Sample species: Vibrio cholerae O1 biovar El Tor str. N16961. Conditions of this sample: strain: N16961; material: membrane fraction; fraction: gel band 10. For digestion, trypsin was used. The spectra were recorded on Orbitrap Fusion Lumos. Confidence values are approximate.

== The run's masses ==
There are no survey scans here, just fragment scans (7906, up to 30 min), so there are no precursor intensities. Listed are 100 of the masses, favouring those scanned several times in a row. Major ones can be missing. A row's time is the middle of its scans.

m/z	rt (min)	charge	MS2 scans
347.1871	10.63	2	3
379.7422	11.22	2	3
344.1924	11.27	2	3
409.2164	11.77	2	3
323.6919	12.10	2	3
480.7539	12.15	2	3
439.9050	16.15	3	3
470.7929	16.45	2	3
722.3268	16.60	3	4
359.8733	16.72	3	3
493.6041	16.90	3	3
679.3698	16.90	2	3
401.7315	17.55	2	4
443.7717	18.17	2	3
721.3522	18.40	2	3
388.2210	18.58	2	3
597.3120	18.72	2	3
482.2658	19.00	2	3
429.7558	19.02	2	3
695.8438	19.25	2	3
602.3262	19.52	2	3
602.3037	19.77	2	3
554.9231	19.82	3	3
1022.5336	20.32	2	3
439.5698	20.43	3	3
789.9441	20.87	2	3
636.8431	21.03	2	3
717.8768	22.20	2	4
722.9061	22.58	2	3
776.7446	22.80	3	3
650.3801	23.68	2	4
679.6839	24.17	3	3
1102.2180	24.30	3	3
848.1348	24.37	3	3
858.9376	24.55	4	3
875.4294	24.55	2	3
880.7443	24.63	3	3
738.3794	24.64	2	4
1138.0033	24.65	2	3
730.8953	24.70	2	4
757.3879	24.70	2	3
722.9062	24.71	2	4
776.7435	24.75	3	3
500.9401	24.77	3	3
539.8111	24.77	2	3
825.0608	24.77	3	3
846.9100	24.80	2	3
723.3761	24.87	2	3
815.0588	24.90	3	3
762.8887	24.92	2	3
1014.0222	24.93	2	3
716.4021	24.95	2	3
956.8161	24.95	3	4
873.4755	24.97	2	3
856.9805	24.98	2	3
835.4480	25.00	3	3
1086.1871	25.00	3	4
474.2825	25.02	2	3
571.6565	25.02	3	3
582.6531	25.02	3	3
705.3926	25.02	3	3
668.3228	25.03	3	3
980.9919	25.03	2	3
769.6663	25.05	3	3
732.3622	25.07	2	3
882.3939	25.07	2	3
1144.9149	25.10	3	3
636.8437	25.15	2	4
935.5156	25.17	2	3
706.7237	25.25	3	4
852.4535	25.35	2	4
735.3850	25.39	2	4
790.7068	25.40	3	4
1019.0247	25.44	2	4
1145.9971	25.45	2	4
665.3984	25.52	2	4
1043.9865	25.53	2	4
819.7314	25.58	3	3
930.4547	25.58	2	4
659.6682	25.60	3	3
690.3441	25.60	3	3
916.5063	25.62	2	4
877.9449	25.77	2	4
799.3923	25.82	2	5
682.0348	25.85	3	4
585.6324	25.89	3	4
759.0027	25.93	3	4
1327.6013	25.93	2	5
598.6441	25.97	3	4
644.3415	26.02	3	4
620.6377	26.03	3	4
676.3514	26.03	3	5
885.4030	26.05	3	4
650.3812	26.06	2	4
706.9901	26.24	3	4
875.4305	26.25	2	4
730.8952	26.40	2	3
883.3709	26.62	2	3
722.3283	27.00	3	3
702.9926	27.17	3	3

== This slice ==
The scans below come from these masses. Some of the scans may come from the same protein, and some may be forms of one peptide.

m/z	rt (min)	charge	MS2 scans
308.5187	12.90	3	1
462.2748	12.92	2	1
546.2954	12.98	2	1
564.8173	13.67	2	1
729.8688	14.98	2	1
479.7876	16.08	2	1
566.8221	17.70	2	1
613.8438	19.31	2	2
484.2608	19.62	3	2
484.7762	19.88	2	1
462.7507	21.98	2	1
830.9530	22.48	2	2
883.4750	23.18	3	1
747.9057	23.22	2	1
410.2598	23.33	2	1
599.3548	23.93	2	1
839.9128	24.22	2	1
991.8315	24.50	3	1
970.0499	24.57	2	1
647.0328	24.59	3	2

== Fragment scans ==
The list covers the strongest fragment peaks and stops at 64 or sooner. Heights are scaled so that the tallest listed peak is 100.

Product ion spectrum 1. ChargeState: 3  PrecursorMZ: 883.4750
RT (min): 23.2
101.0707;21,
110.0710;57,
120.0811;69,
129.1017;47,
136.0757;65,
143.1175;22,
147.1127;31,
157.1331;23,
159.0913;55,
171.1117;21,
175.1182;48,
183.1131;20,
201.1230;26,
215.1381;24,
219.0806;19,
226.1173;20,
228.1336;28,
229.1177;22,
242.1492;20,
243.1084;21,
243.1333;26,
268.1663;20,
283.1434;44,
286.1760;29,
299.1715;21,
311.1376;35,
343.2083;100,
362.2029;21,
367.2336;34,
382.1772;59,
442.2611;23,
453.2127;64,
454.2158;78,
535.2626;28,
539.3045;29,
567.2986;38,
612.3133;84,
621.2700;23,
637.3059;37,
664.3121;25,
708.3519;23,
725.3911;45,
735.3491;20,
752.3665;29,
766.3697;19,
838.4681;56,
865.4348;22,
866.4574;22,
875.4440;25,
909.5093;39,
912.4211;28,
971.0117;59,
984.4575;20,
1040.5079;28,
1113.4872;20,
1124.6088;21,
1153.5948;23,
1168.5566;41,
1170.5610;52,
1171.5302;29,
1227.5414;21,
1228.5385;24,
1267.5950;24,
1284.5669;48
Hits:
#1 TVFHLGVTEADLNGATLAIIPGDPAR | strong
Peak annotations: y1+ at 175.1182, y3+ at 343.2083, y6+ at 612.3133, y7+ at 725.3911, y8+ at 838.4681, y9+ at 909.5093, b2+ at 201.1230, b4++ at 243.1333, b11+ at 1170.5610, b23++ at 1153.5948, b2-H2O+ at 183.1131, internal-NGA at 243.1084, internal-IPG at 268.1663, internal-ATL at 286.1760, imm H at 110.0710, imm F at 120.0811

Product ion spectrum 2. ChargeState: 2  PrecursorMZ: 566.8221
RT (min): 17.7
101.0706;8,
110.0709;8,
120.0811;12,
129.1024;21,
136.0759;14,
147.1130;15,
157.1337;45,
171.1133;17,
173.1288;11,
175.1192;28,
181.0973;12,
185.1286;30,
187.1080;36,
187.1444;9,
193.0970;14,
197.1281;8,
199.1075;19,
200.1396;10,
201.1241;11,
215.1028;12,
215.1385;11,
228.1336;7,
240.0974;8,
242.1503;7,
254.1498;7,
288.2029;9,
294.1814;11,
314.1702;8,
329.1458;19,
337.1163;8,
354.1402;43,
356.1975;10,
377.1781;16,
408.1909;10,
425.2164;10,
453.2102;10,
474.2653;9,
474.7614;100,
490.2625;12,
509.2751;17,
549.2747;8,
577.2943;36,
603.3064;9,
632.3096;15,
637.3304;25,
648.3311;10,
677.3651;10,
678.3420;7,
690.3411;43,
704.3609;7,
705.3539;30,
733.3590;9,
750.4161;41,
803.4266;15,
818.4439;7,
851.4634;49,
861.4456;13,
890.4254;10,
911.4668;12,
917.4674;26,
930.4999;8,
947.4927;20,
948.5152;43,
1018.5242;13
Hits:
#1 LAPTIQSQFK | very strong
Peak annotations: y1+ at 147.1130, y2+ at 294.1814, y4+ at 509.2751, y5+ at 637.3304, y6+ at 750.4161, y7+ at 851.4634, y8+ at 948.5152, y8++ at 474.7614, b2+ at 185.1286, y1-H2O+ at 129.1024, y8-H2O+ at 930.4999, a2+ at 157.1337, imm Q at 101.0706, imm F at 120.0811

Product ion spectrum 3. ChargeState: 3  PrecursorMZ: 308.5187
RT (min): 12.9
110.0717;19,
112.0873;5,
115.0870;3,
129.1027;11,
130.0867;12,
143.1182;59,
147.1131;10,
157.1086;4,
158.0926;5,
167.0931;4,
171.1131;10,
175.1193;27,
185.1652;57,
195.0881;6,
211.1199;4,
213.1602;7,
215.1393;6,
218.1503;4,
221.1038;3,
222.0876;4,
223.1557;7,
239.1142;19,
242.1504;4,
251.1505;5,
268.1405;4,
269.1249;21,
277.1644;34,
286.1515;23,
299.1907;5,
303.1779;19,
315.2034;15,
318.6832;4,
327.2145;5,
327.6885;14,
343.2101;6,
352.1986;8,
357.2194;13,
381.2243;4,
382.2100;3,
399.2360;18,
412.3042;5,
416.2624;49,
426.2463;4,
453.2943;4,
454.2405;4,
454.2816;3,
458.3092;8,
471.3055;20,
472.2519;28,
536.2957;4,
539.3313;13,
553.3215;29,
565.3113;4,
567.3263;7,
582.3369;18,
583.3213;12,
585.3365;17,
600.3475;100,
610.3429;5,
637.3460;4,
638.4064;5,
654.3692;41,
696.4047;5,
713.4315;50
Hits:
#1 VGITHIQR | very strong
Peak annotations: y1+ at 175.1193, y2+ at 303.1779, y3+ at 416.2624, y4+ at 553.3215, y4++ at 277.1644, y5+ at 654.3692, y5++ at 327.6885, y1-H2O+ at 157.1086, y1-NH3+ at 158.0926, y2-NH3+ at 286.1515, y3-NH3+ at 399.2360, y4-NH3+ at 536.2957, y5-NH3+ at 637.3460, y5-H2O++ at 318.6832, a2+ at 129.1027, internal-ITH at 352.1986, imm H at 110.0717, imm R-NH3 at 112.0873
Probable second peptide in the scan: IVIERPAK (3+), giving y1+ at 147.1131, b2+ at 213.1602, y2+ at 218.1503, y3+ at 315.2034, y4+ at 471.3055, y5+ at 600.3475, y6+ at 713.4315

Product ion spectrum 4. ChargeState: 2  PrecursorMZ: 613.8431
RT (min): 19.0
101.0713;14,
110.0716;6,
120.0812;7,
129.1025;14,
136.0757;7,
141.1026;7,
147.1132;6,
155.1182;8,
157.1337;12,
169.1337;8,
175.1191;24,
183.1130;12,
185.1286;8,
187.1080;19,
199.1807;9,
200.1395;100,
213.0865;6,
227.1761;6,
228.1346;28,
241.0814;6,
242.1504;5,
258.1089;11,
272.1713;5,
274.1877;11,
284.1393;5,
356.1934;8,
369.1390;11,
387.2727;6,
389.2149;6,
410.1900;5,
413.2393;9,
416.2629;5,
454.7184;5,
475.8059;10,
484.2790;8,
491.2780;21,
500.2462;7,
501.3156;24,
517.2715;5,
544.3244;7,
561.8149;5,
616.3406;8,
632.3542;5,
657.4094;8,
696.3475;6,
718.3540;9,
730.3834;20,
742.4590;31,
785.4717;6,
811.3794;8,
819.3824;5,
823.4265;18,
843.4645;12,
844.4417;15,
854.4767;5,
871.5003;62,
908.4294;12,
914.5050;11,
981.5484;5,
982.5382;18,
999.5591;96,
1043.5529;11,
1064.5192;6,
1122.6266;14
Hits:
#1 NIQEQINIVR | strong
Peak annotations: y1+ at 175.1191, y2+ at 274.1877, y3+ at 387.2727, y4+ at 501.3156, y6+ at 742.4590, y7+ at 871.5003, y8+ at 999.5591, b2+ at 228.1346, b3+ at 356.1934, y7-NH3+ at 854.4767, y8-H2O+ at 981.5484, y8-NH3+ at 982.5382, y8-H2O++ at 491.2780, a2+ at 200.1395, internal-IQ at 242.1504, internal-QE at 258.1089, imm Q at 101.0713
Probable second peptide in the scan: NNENKPWIINVQNQK (3+), giving y1+ at 147.1132, y3+ at 389.2149, y4+ at 517.2715, y5+ at 616.3406, y6+ at 730.3834, y7+ at 843.4645

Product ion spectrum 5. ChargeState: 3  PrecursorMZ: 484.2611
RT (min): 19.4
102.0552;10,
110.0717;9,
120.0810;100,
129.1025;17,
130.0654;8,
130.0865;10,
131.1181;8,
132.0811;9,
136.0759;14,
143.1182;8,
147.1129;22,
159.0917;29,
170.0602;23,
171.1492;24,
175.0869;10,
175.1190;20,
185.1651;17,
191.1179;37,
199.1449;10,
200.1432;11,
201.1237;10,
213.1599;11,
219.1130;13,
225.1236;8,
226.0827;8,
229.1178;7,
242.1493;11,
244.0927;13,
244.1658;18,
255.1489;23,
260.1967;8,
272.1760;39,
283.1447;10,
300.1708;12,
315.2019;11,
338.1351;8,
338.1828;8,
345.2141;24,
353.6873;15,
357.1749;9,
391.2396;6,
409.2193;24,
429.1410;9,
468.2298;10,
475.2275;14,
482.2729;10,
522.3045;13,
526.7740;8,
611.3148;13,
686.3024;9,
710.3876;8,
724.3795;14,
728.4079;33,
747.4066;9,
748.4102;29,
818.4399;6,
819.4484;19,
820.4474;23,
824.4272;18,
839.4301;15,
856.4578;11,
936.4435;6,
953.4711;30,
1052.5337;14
Hits:
#1 WLVVENVEHPTK | very strong
Peak annotations: y1+ at 147.1129, y3+ at 345.2141, y4+ at 482.2729, y5+ at 611.3148, y6+ at 710.3876, y7+ at 824.4272, y8+ at 953.4711, y9+ at 1052.5337, y9++ at 526.7740, b2+ at 300.1708, y1-H2O+ at 129.1025, y1-NH3+ at 130.0865, y8-NH3+ at 936.4435, y8-H2O++ at 468.2298, a2+ at 272.1760, imm E at 102.0552, imm H at 110.0717, imm W at 159.0917

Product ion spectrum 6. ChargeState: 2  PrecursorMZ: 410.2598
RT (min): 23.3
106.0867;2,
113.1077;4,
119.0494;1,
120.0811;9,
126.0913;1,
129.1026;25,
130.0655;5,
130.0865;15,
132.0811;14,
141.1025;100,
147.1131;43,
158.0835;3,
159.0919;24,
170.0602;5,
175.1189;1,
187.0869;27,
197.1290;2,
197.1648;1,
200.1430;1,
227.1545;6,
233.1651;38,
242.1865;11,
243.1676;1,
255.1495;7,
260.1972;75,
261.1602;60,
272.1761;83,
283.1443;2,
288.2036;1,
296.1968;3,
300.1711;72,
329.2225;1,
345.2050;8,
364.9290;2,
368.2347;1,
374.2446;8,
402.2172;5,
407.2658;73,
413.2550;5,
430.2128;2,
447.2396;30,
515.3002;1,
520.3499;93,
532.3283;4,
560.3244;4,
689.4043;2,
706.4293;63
Hits: unassigned

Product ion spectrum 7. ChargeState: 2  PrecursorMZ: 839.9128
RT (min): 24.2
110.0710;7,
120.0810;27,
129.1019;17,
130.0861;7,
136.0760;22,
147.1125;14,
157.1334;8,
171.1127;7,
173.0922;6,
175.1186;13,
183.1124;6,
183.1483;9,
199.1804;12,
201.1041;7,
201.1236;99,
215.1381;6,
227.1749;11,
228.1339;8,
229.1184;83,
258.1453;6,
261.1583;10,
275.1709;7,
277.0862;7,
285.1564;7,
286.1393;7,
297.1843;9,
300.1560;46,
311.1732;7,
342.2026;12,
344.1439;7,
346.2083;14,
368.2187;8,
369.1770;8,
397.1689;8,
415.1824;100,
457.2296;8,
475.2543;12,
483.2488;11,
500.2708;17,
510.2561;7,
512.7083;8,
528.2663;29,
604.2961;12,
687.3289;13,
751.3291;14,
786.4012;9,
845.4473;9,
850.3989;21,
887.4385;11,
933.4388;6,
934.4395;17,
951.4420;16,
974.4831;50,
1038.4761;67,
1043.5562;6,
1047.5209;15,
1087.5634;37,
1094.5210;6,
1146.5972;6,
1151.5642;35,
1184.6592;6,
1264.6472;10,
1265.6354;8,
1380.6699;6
Hits:
#1 DLADILSTVM[+15.9949]EEAQK | very strong
Peak annotations: y1+ at 147.1125, y2+ at 275.1709, y3+ at 346.2083, y4+ at 475.2543, y5+ at 604.2961, y6+ at 751.3291, y7+ at 850.3989, y8+ at 951.4420, y9+ at 1038.4761, y10+ at 1151.5642, y11+ at 1264.6472, b2+ at 229.1184, b3+ at 300.1560, b4+ at 415.1824, b5+ at 528.2663, y1-H2O+ at 129.1019, y1-NH3+ at 130.0861, y2-NH3+ at 258.1453, y6-CH4SO+ at 687.3289, y7-CH4SO+ at 786.4012, y8-H2O+ at 933.4388, y9-CH4SO+ at 974.4831, y10-CH4SO+ at 1087.5634, b4-H2O+ at 397.1689, b5-H2O+ at 510.2561, a2+ at 201.1236, a5+ at 500.2708, internal-IL-CO at 199.1804, internal-IL at 227.1749, internal-M[+15.9949]E at 277.0862, internal-DIL at 342.2026

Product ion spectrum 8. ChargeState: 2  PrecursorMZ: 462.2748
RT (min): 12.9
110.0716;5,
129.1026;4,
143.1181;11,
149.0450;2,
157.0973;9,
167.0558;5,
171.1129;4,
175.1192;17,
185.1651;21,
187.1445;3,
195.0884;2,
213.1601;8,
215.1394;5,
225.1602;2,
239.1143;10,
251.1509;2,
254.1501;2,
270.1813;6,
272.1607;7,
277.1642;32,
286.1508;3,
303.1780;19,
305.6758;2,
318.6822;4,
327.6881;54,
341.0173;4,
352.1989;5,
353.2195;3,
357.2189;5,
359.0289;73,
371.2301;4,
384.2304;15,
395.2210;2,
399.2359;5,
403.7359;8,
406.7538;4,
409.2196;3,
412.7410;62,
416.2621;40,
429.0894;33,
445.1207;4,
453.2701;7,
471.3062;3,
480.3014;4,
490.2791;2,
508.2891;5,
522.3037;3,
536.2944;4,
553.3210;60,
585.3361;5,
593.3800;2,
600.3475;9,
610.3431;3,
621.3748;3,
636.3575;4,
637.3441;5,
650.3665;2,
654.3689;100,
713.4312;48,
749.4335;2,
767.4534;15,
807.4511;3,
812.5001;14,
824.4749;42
The same neutral mass as scan 3, in a different charge state and at about the same time. Recurring here: that scan's y1+, y2+, y3+, y4+, y4++, y5+ and y5++.
Hits:
#1 VGITHIQR | very strong
Peak annotations: y1+ at 175.1192, y2+ at 303.1780, y3+ at 416.2621, y4+ at 553.3210, y4++ at 277.1642, y5+ at 654.3689, y5++ at 327.6881, y6+ at 767.4534, y6++ at 384.2304, y7+ at 824.4749, y7++ at 412.7410, b2+ at 157.0973, b3+ at 270.1813, b4+ at 371.2301, b5+ at 508.2891, b6+ at 621.3748, b7+ at 749.4335, y2-NH3+ at 286.1508, y3-NH3+ at 399.2359, y4-NH3+ at 536.2944, y5-H2O+ at 636.3575, y5-NH3+ at 637.3441, y5-H2O++ at 318.6822, y7-NH3+ at 807.4511, y7-H2O++ at 403.7359, b4-H2O+ at 353.2195, b5-H2O+ at 490.2791, a2+ at 129.1026, a6+ at 593.3800, parent-H2O++ at 453.2701, internal-GI-CO at 143.1181, internal-GI at 171.1129, internal-IT-CO at 187.1445, internal-IT at 215.1394, internal-TH at 239.1143, internal-HI at 251.1509, internal-GIT-H2O at 254.1501, internal-GIT at 272.1607, internal-ITH at 352.1989, internal-GITH at 409.2196, imm H at 110.0716

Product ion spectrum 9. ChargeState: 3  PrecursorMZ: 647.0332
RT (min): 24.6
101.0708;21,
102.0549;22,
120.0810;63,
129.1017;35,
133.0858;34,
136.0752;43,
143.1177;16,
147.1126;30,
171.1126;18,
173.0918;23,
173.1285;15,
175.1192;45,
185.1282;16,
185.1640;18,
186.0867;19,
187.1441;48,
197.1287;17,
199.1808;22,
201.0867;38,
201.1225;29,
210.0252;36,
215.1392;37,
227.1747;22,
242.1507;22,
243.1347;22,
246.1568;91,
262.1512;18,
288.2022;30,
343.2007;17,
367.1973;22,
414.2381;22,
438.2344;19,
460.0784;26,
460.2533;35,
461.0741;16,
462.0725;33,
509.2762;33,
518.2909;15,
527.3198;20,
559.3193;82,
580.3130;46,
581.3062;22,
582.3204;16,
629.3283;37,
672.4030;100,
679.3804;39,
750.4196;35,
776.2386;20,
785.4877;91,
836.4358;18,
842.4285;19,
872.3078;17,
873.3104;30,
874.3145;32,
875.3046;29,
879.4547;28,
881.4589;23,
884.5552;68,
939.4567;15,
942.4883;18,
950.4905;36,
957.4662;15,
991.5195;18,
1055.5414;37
Hits:
#1 TLQAIEDANVVLLVVDAR | very strong
Peak annotations: y1+ at 175.1192, y2+ at 246.1568, y4+ at 460.2533, y5+ at 559.3193, y6+ at 672.4030, y7+ at 785.4877, y8+ at 884.5552, b2+ at 215.1392, b3+ at 343.2007, b4+ at 414.2381, b5+ at 527.3198, b8+ at 842.4285, b10+ at 1055.5414, b2-H2O+ at 197.1287, b9-NH3+ at 939.4567, a2+ at 187.1441, imm Q at 101.0708, imm E at 102.0549

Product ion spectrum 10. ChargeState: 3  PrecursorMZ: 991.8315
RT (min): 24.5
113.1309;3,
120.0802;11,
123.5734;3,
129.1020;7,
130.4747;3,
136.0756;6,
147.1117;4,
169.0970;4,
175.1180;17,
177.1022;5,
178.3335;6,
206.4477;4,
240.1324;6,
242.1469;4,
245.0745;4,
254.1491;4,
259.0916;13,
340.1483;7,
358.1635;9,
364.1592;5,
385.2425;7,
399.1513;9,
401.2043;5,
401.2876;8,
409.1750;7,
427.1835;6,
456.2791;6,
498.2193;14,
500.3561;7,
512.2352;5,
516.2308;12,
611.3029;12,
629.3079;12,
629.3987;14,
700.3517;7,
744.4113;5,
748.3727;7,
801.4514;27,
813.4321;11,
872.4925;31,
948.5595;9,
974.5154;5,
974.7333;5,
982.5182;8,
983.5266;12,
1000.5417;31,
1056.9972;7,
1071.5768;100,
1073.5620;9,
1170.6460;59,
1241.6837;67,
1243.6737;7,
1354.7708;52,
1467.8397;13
Hits: no peptide assigned

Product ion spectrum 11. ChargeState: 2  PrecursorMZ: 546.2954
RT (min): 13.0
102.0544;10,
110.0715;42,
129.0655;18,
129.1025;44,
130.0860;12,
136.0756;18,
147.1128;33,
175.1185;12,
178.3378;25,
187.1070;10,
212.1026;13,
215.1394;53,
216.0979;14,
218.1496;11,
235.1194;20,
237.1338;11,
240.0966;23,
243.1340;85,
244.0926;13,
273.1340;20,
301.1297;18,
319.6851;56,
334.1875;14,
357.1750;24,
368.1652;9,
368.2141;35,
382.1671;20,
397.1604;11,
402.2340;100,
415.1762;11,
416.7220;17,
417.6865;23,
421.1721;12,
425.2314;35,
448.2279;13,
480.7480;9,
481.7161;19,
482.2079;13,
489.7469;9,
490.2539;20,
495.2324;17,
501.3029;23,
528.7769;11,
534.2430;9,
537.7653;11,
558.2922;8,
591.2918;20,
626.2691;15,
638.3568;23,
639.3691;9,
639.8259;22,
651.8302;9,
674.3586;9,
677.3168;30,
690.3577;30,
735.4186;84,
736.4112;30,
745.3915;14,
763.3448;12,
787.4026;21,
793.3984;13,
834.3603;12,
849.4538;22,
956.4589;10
Hits:
#1 LENPHVPSAK | very strong
Peak annotations: y1+ at 147.1128, y2+ at 218.1496, y4+ at 402.2340, y5+ at 501.3029, y6+ at 638.3568, y6++ at 319.6851, y7+ at 735.4186, y7++ at 368.2141, y8+ at 849.4538, y8++ at 425.2314, y9++ at 489.7469, b2+ at 243.1340, b3+ at 357.1750, b5+ at 591.2918, b6+ at 690.3577, b7+ at 787.4026, y1-H2O+ at 129.1025, y1-NH3+ at 130.0860, y8-NH3++ at 416.7220, y9-H2O++ at 480.7480, a2+ at 215.1394, internal-NP at 212.1026, internal-EN-CO at 216.0979, internal-PH at 235.1194, internal-HV at 237.1338, internal-EN at 244.0926, internal-PHV at 334.1875, internal-NPHV at 448.2279, imm E at 102.0544, imm H at 110.0715

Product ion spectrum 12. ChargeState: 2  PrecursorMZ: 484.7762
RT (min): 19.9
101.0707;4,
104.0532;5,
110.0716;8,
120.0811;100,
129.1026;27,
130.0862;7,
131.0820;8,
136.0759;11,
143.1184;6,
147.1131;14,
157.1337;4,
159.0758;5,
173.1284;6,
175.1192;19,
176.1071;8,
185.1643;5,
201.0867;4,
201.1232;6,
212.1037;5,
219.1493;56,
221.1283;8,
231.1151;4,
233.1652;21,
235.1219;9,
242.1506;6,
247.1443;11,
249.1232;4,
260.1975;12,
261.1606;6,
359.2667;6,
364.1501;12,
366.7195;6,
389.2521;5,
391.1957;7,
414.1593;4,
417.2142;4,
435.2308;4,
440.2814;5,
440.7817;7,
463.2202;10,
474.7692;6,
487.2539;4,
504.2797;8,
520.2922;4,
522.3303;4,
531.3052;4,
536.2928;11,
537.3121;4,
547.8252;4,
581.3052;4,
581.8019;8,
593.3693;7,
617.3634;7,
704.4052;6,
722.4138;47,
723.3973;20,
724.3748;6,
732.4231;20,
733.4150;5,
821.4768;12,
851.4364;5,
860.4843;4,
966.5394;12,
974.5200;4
Hits:
#1 FVEAYVLK | very strong
Peak annotations: y1+ at 147.1131, y2+ at 260.1975, y3+ at 359.2667, y4+ at 522.3303, y5+ at 593.3693, y6+ at 722.4138, y7+ at 821.4768, b2+ at 247.1443, y1-H2O+ at 129.1026, y1-NH3+ at 130.0862, y6-H2O+ at 704.4052, a2+ at 219.1493, internal-EA at 201.0867, internal-EAY at 364.1501, internal-VEAY at 463.2202, imm F at 120.0811, imm Y at 136.0759

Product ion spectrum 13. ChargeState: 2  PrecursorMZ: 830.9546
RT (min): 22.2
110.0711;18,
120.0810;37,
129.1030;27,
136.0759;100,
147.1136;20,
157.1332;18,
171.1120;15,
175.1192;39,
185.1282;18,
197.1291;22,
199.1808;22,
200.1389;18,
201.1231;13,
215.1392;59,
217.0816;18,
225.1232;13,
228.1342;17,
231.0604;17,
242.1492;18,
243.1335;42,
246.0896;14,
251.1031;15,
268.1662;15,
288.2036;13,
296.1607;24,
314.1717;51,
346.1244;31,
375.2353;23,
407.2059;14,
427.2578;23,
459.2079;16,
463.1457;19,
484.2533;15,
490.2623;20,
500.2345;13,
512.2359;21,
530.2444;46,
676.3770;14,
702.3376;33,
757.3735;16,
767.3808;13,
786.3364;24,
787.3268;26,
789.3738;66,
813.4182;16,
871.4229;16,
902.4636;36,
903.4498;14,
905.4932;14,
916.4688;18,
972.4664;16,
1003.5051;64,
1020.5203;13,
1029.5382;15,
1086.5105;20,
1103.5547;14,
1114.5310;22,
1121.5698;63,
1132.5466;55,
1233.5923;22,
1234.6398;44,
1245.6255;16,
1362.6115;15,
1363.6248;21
Hits:
#1 ELALITDTQTTVLDK | very strong
Peak annotations: y1+ at 147.1136, y6+ at 676.3770, y8+ at 905.4932, y9+ at 1020.5203, y10+ at 1121.5698, y11+ at 1234.6398, b2+ at 243.1335, b3+ at 314.1717, b4+ at 427.2578, y1-H2O+ at 129.1030, y9-NH3+ at 1003.5051, y10-H2O+ at 1103.5547, b2-H2O+ at 225.1232, b3-H2O+ at 296.1607, a2+ at 215.1392
Probable second peptide in the scan: DDYSYLGAAGLEFNTNHNVTMR (3+), giving y1+ at 175.1192, b2+ at 231.0604, y3+ at 407.2059, y6+ at 757.3735, y7+ at 871.4229, y8+ at 972.4664, y9+ at 1086.5105

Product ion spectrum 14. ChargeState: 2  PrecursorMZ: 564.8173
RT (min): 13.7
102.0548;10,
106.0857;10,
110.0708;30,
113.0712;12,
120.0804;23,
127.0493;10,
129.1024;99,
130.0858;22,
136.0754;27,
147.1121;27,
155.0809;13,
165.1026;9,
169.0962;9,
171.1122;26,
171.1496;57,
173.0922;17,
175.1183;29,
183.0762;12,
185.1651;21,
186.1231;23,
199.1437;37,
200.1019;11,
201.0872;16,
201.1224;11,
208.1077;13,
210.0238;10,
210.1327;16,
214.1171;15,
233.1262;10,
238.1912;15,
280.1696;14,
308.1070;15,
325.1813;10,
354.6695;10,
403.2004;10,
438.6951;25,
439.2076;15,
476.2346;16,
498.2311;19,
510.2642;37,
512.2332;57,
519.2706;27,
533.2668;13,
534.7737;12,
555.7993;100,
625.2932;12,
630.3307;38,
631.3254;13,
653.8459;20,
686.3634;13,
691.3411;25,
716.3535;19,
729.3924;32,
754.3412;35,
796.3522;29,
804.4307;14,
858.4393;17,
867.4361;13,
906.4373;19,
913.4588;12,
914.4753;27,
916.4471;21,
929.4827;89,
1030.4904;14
Hits: no reliable match

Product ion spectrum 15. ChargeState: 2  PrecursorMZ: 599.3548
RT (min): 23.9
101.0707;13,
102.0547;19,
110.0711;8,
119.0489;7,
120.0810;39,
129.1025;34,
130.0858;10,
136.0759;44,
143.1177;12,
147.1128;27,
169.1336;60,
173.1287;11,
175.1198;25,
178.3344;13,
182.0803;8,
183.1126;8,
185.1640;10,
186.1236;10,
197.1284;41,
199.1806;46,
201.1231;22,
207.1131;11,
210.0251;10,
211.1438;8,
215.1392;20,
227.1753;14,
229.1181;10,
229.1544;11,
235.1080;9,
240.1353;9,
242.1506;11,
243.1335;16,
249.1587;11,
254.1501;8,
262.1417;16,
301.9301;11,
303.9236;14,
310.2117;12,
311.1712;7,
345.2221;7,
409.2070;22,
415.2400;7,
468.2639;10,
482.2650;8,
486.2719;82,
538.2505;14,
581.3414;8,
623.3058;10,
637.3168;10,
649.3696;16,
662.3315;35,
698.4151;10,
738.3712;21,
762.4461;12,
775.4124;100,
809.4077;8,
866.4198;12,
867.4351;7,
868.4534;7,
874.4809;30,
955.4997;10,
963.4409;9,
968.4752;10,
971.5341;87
Hits:
#1 LLPVLNELMR | very strong
Peak annotations: y1+ at 175.1198, y5+ at 662.3315, y6+ at 775.4124, y7+ at 874.4809, y8+ at 971.5341, y8++ at 486.2719, b2+ at 227.1753, b7-NH3+ at 762.4461, a2+ at 199.1806, internal-LPV at 310.2117, imm E at 102.0547
Probable second peptide in the scan: LEKLDVETGATVEFDK (3+), giving y1+ at 147.1128, b2+ at 243.1335, y2+ at 262.1417, y3+ at 409.2070, y4+ at 538.2505, y5+ at 637.3168, y6+ at 738.3712, y7+ at 809.4077, y8+ at 866.4198

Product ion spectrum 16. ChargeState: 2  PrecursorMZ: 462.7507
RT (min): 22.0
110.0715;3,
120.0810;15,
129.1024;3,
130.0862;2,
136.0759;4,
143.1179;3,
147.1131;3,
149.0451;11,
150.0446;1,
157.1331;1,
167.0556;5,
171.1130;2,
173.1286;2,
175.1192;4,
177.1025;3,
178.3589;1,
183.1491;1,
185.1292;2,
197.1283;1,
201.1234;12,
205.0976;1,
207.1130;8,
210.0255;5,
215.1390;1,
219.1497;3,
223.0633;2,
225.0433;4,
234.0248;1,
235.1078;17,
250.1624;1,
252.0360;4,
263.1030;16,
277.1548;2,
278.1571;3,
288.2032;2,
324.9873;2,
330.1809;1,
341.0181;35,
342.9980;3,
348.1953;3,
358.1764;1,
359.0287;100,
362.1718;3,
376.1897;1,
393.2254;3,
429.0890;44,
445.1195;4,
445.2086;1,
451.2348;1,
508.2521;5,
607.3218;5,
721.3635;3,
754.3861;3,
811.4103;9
Hits:
#1 LGFVDFAR | strong
Peak annotations: y1+ at 175.1192, y3+ at 393.2254, y4+ at 508.2521, y5+ at 607.3218, y6+ at 754.3861, y7+ at 811.4103, b2+ at 171.1130, a2+ at 143.1179, imm F at 120.0810

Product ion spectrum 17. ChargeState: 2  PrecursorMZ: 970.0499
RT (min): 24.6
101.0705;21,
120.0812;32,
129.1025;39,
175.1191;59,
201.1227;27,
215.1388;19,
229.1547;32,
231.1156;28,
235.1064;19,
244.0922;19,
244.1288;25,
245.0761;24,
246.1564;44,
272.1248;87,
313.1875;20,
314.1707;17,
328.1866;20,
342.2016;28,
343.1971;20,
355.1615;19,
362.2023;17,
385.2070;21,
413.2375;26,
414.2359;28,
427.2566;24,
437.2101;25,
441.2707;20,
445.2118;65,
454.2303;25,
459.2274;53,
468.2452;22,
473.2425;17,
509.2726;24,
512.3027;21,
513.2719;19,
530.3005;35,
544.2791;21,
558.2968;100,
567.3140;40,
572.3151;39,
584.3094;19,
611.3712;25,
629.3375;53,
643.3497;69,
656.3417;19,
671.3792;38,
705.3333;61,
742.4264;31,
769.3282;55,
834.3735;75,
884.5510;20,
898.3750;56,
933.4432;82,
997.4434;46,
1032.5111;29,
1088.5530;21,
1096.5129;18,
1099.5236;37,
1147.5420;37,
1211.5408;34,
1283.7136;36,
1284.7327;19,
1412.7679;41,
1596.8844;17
Same neutral mass as scan 9, at another charge and at about the same time. Shared peaks include scan 9's b2+, b3+, b4+, y1+, y2+ and y8+.
Hits:
#1 TLQAIEDANVVLLVVDAR | strong
Peak annotations: y1+ at 175.1191, y2+ at 246.1564, y8+ at 884.5510, y12+ at 1283.7136, y13+ at 1412.7679, y15+ at 1596.8844, b2+ at 215.1388, b3+ at 343.1971, b4+ at 414.2359, imm Q at 101.0705
Probable second peptide in the scan: GVDFSILGLSETDKTTGVNFGLFFGASK (3+), giving b3+ at 272.1248, y4+ at 362.2023, y5+ at 509.2726, y6+ at 656.3417

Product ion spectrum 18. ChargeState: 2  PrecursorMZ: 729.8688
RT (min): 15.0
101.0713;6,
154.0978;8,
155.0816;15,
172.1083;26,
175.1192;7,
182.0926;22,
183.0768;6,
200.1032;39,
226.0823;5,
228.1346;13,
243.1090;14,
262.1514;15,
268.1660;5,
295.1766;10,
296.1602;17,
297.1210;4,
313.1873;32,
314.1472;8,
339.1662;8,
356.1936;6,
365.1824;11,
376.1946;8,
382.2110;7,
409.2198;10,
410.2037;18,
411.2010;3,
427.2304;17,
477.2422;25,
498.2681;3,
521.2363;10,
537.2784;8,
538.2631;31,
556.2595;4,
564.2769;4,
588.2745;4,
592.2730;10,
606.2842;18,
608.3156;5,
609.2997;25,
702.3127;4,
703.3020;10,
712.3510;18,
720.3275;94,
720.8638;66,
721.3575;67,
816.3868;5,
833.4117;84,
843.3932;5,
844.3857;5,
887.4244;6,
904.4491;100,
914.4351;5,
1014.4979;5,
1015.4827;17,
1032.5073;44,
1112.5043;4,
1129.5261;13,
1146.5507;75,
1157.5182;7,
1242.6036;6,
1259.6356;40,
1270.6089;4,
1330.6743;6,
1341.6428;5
Hits:
#1 QALNQAINETNSR | very strong
Peak annotations: y1+ at 175.1192, y2+ at 262.1514, y3+ at 376.1946, y4+ at 477.2422, y5+ at 606.2842, y6+ at 720.3275, y7+ at 833.4117, y8+ at 904.4491, y9+ at 1032.5073, y10+ at 1146.5507, y11+ at 1259.6356, y12+ at 1330.6743, b2+ at 200.1032, b3+ at 313.1873, b4+ at 427.2304, y5-H2O+ at 588.2745, y6-H2O+ at 702.3127, y6-NH3+ at 703.3020, y7-NH3+ at 816.3868, y8-NH3+ at 887.4244, y9-H2O+ at 1014.4979, y9-NH3+ at 1015.4827, y10-NH3+ at 1129.5261, y11-NH3+ at 1242.6036, b2-H2O+ at 182.0926, b2-NH3+ at 183.0768, b3-H2O+ at 295.1766, b3-NH3+ at 296.1602, b4-H2O+ at 409.2198, b4-NH3+ at 410.2037, b5-H2O+ at 537.2784, b5-NH3+ at 538.2631, b6-H2O+ at 608.3156, b6-NH3+ at 609.2997, a1+ at 101.0713, a2+ at 172.1083, parent-H2O++ at 720.8638, parent-NH3++ at 721.3575, internal-LN at 228.1346, internal-NQ at 243.1090, internal-NQA at 314.1472, internal-LNQ at 356.1936

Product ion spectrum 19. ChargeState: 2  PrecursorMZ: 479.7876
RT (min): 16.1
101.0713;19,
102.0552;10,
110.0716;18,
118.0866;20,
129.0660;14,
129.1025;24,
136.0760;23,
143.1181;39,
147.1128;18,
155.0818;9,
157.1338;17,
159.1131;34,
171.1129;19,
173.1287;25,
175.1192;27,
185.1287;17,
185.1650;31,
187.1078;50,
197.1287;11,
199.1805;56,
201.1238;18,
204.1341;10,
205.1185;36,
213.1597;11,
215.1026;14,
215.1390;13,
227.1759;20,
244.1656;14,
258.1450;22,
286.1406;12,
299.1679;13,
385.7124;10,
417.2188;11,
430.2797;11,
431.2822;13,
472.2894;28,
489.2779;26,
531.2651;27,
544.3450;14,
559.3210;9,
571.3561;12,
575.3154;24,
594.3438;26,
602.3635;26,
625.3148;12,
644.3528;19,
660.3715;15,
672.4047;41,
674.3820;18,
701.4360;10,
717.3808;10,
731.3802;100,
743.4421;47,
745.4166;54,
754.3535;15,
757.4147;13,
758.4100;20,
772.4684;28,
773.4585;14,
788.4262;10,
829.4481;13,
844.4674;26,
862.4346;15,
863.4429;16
Hits:
#1 SVAVIGASVR | very strong
Peak annotations: y1+ at 175.1192, y5+ at 489.2779, y6+ at 602.3635, y7+ at 701.4360, y8+ at 772.4684, b2+ at 187.1078, b3+ at 258.1450, a2+ at 159.1131

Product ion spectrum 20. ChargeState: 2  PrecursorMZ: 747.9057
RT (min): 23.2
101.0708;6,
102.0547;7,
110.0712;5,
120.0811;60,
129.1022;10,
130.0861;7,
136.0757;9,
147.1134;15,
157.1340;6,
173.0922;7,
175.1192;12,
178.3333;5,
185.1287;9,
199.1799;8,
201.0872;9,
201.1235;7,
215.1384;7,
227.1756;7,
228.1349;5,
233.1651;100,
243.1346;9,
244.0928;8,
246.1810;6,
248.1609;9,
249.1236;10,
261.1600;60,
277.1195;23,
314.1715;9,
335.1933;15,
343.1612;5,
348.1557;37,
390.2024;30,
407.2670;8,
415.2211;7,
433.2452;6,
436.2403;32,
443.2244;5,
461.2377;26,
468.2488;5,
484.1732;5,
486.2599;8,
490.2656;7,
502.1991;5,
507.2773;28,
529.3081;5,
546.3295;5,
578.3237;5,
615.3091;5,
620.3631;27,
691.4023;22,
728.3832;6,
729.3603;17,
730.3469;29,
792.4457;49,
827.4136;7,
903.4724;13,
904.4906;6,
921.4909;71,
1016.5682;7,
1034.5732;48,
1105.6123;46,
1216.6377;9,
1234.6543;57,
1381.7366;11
Hits:
#1 IFEALETALATSTK | very strong
Peak annotations: y1+ at 147.1134, y2+ at 248.1609, y3+ at 335.1933, y4+ at 436.2403, y5+ at 507.2773, y6+ at 620.3631, y7+ at 691.4023, y8+ at 792.4457, y9+ at 921.4909, y10+ at 1034.5732, y11+ at 1105.6123, y12+ at 1234.6543, b2+ at 261.1600, b3+ at 390.2024, b4+ at 461.2377, y1-H2O+ at 129.1022, y1-NH3+ at 130.0861, y9-H2O+ at 903.4724, y10-H2O+ at 1016.5682, y12-H2O+ at 1216.6377, a2+ at 233.1651, a4+ at 433.2452, internal-AL-CO at 157.1340, internal-TA at 173.0922, internal-AL at 185.1287, internal-EA at 201.0872, internal-LE-CO at 215.1384, internal-LE at 243.1346, internal-FE-CO at 249.1236, internal-FE at 277.1195, internal-EAL at 314.1715, internal-FEA at 348.1557, internal-ALET at 415.2211, imm E at 102.0547, imm F at 120.0811

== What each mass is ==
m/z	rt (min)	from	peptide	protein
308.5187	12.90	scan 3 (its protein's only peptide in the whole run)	VGITHIQR	Uncharacterized protein (Q9KL14) (rests on one peptide)
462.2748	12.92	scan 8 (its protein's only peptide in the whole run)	VGITHIQR	Uncharacterized protein (Q9KL14) (rests on one peptide)
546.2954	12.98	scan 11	LENPHVPSAK	Uncharacterized protein (Q9KMA0)
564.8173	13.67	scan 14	no label	-
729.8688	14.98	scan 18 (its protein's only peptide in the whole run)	QALNQAINETNSR	MSHA biogenesis protein MshL (Q9KUV9) (rests on one peptide)
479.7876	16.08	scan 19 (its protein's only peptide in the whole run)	SVAVIGASVR	N-acetyltransferase domain-containing protein (Q9KM15) (rests on one peptide)
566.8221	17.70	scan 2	LAPTIQSQFK	Uncharacterized protein (Q9KMA0)
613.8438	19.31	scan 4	NIQEQINIVR	Methyl-accepting chemotaxis protein (Q9KS57)
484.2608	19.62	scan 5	WLVVENVEHPTK	nusA
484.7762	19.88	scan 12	FVEAYVLK	rlmB
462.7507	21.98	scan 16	LGFVDFAR	der
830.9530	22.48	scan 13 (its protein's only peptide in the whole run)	ELALITDTQTTVLDK	Hydrolase (Q9KQF7) (rests on one peptide)
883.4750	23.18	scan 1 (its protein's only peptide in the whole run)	TVFHLGVTEADLNGATLAIIPGDPAR	Uridine phosphorylase (Q9KT71) (rests on one peptide)
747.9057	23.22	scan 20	IFEALETALATSTK	nusA
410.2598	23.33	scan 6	no label	-
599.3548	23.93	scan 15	LLPVLNELMR	rlmB
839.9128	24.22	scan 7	DLADILSTVM[+15.9949]EEAQK	Methyl-accepting chemotaxis protein (Q9KS57)
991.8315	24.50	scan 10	no label	-
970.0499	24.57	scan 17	TLQAIEDANVVLLVVDAR	der
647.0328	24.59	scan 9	TLQAIEDANVVLLVVDAR	der

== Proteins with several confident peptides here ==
- Scans 2 and 11: 2 peptides of Uncharacterized protein (VC_A0478, Q9KMA0). These scans cover residues 19-28 and 35-44 of its 96 residues.
- Scans 4 and 7: 2 peptides of Methyl-accepting chemotaxis protein (VC_1403, Q9KS57). These scans cover residues 525-534 and 536-550 of its 641 residues.
- Scans 5 and 20: 2 peptides of Transcription termination/antitermination protein NusA (nusA, Q9KU81). These scans cover residues 23-36 and 62-73 of its 495 residues.
- Scans 9, 16 and 17: 2 peptides of GTPase Der (der, Q9KTW7). These scans cover residues 281-298 and 345-352 of its 494 residues.
- Scans 12 and 15: 2 peptides of 23S rRNA (guanosine-2'-O-)-methyltransferase RlmB (rlmB, Q9KNY2). These scans cover residues 23-30 and 37-46 of its 247 residues.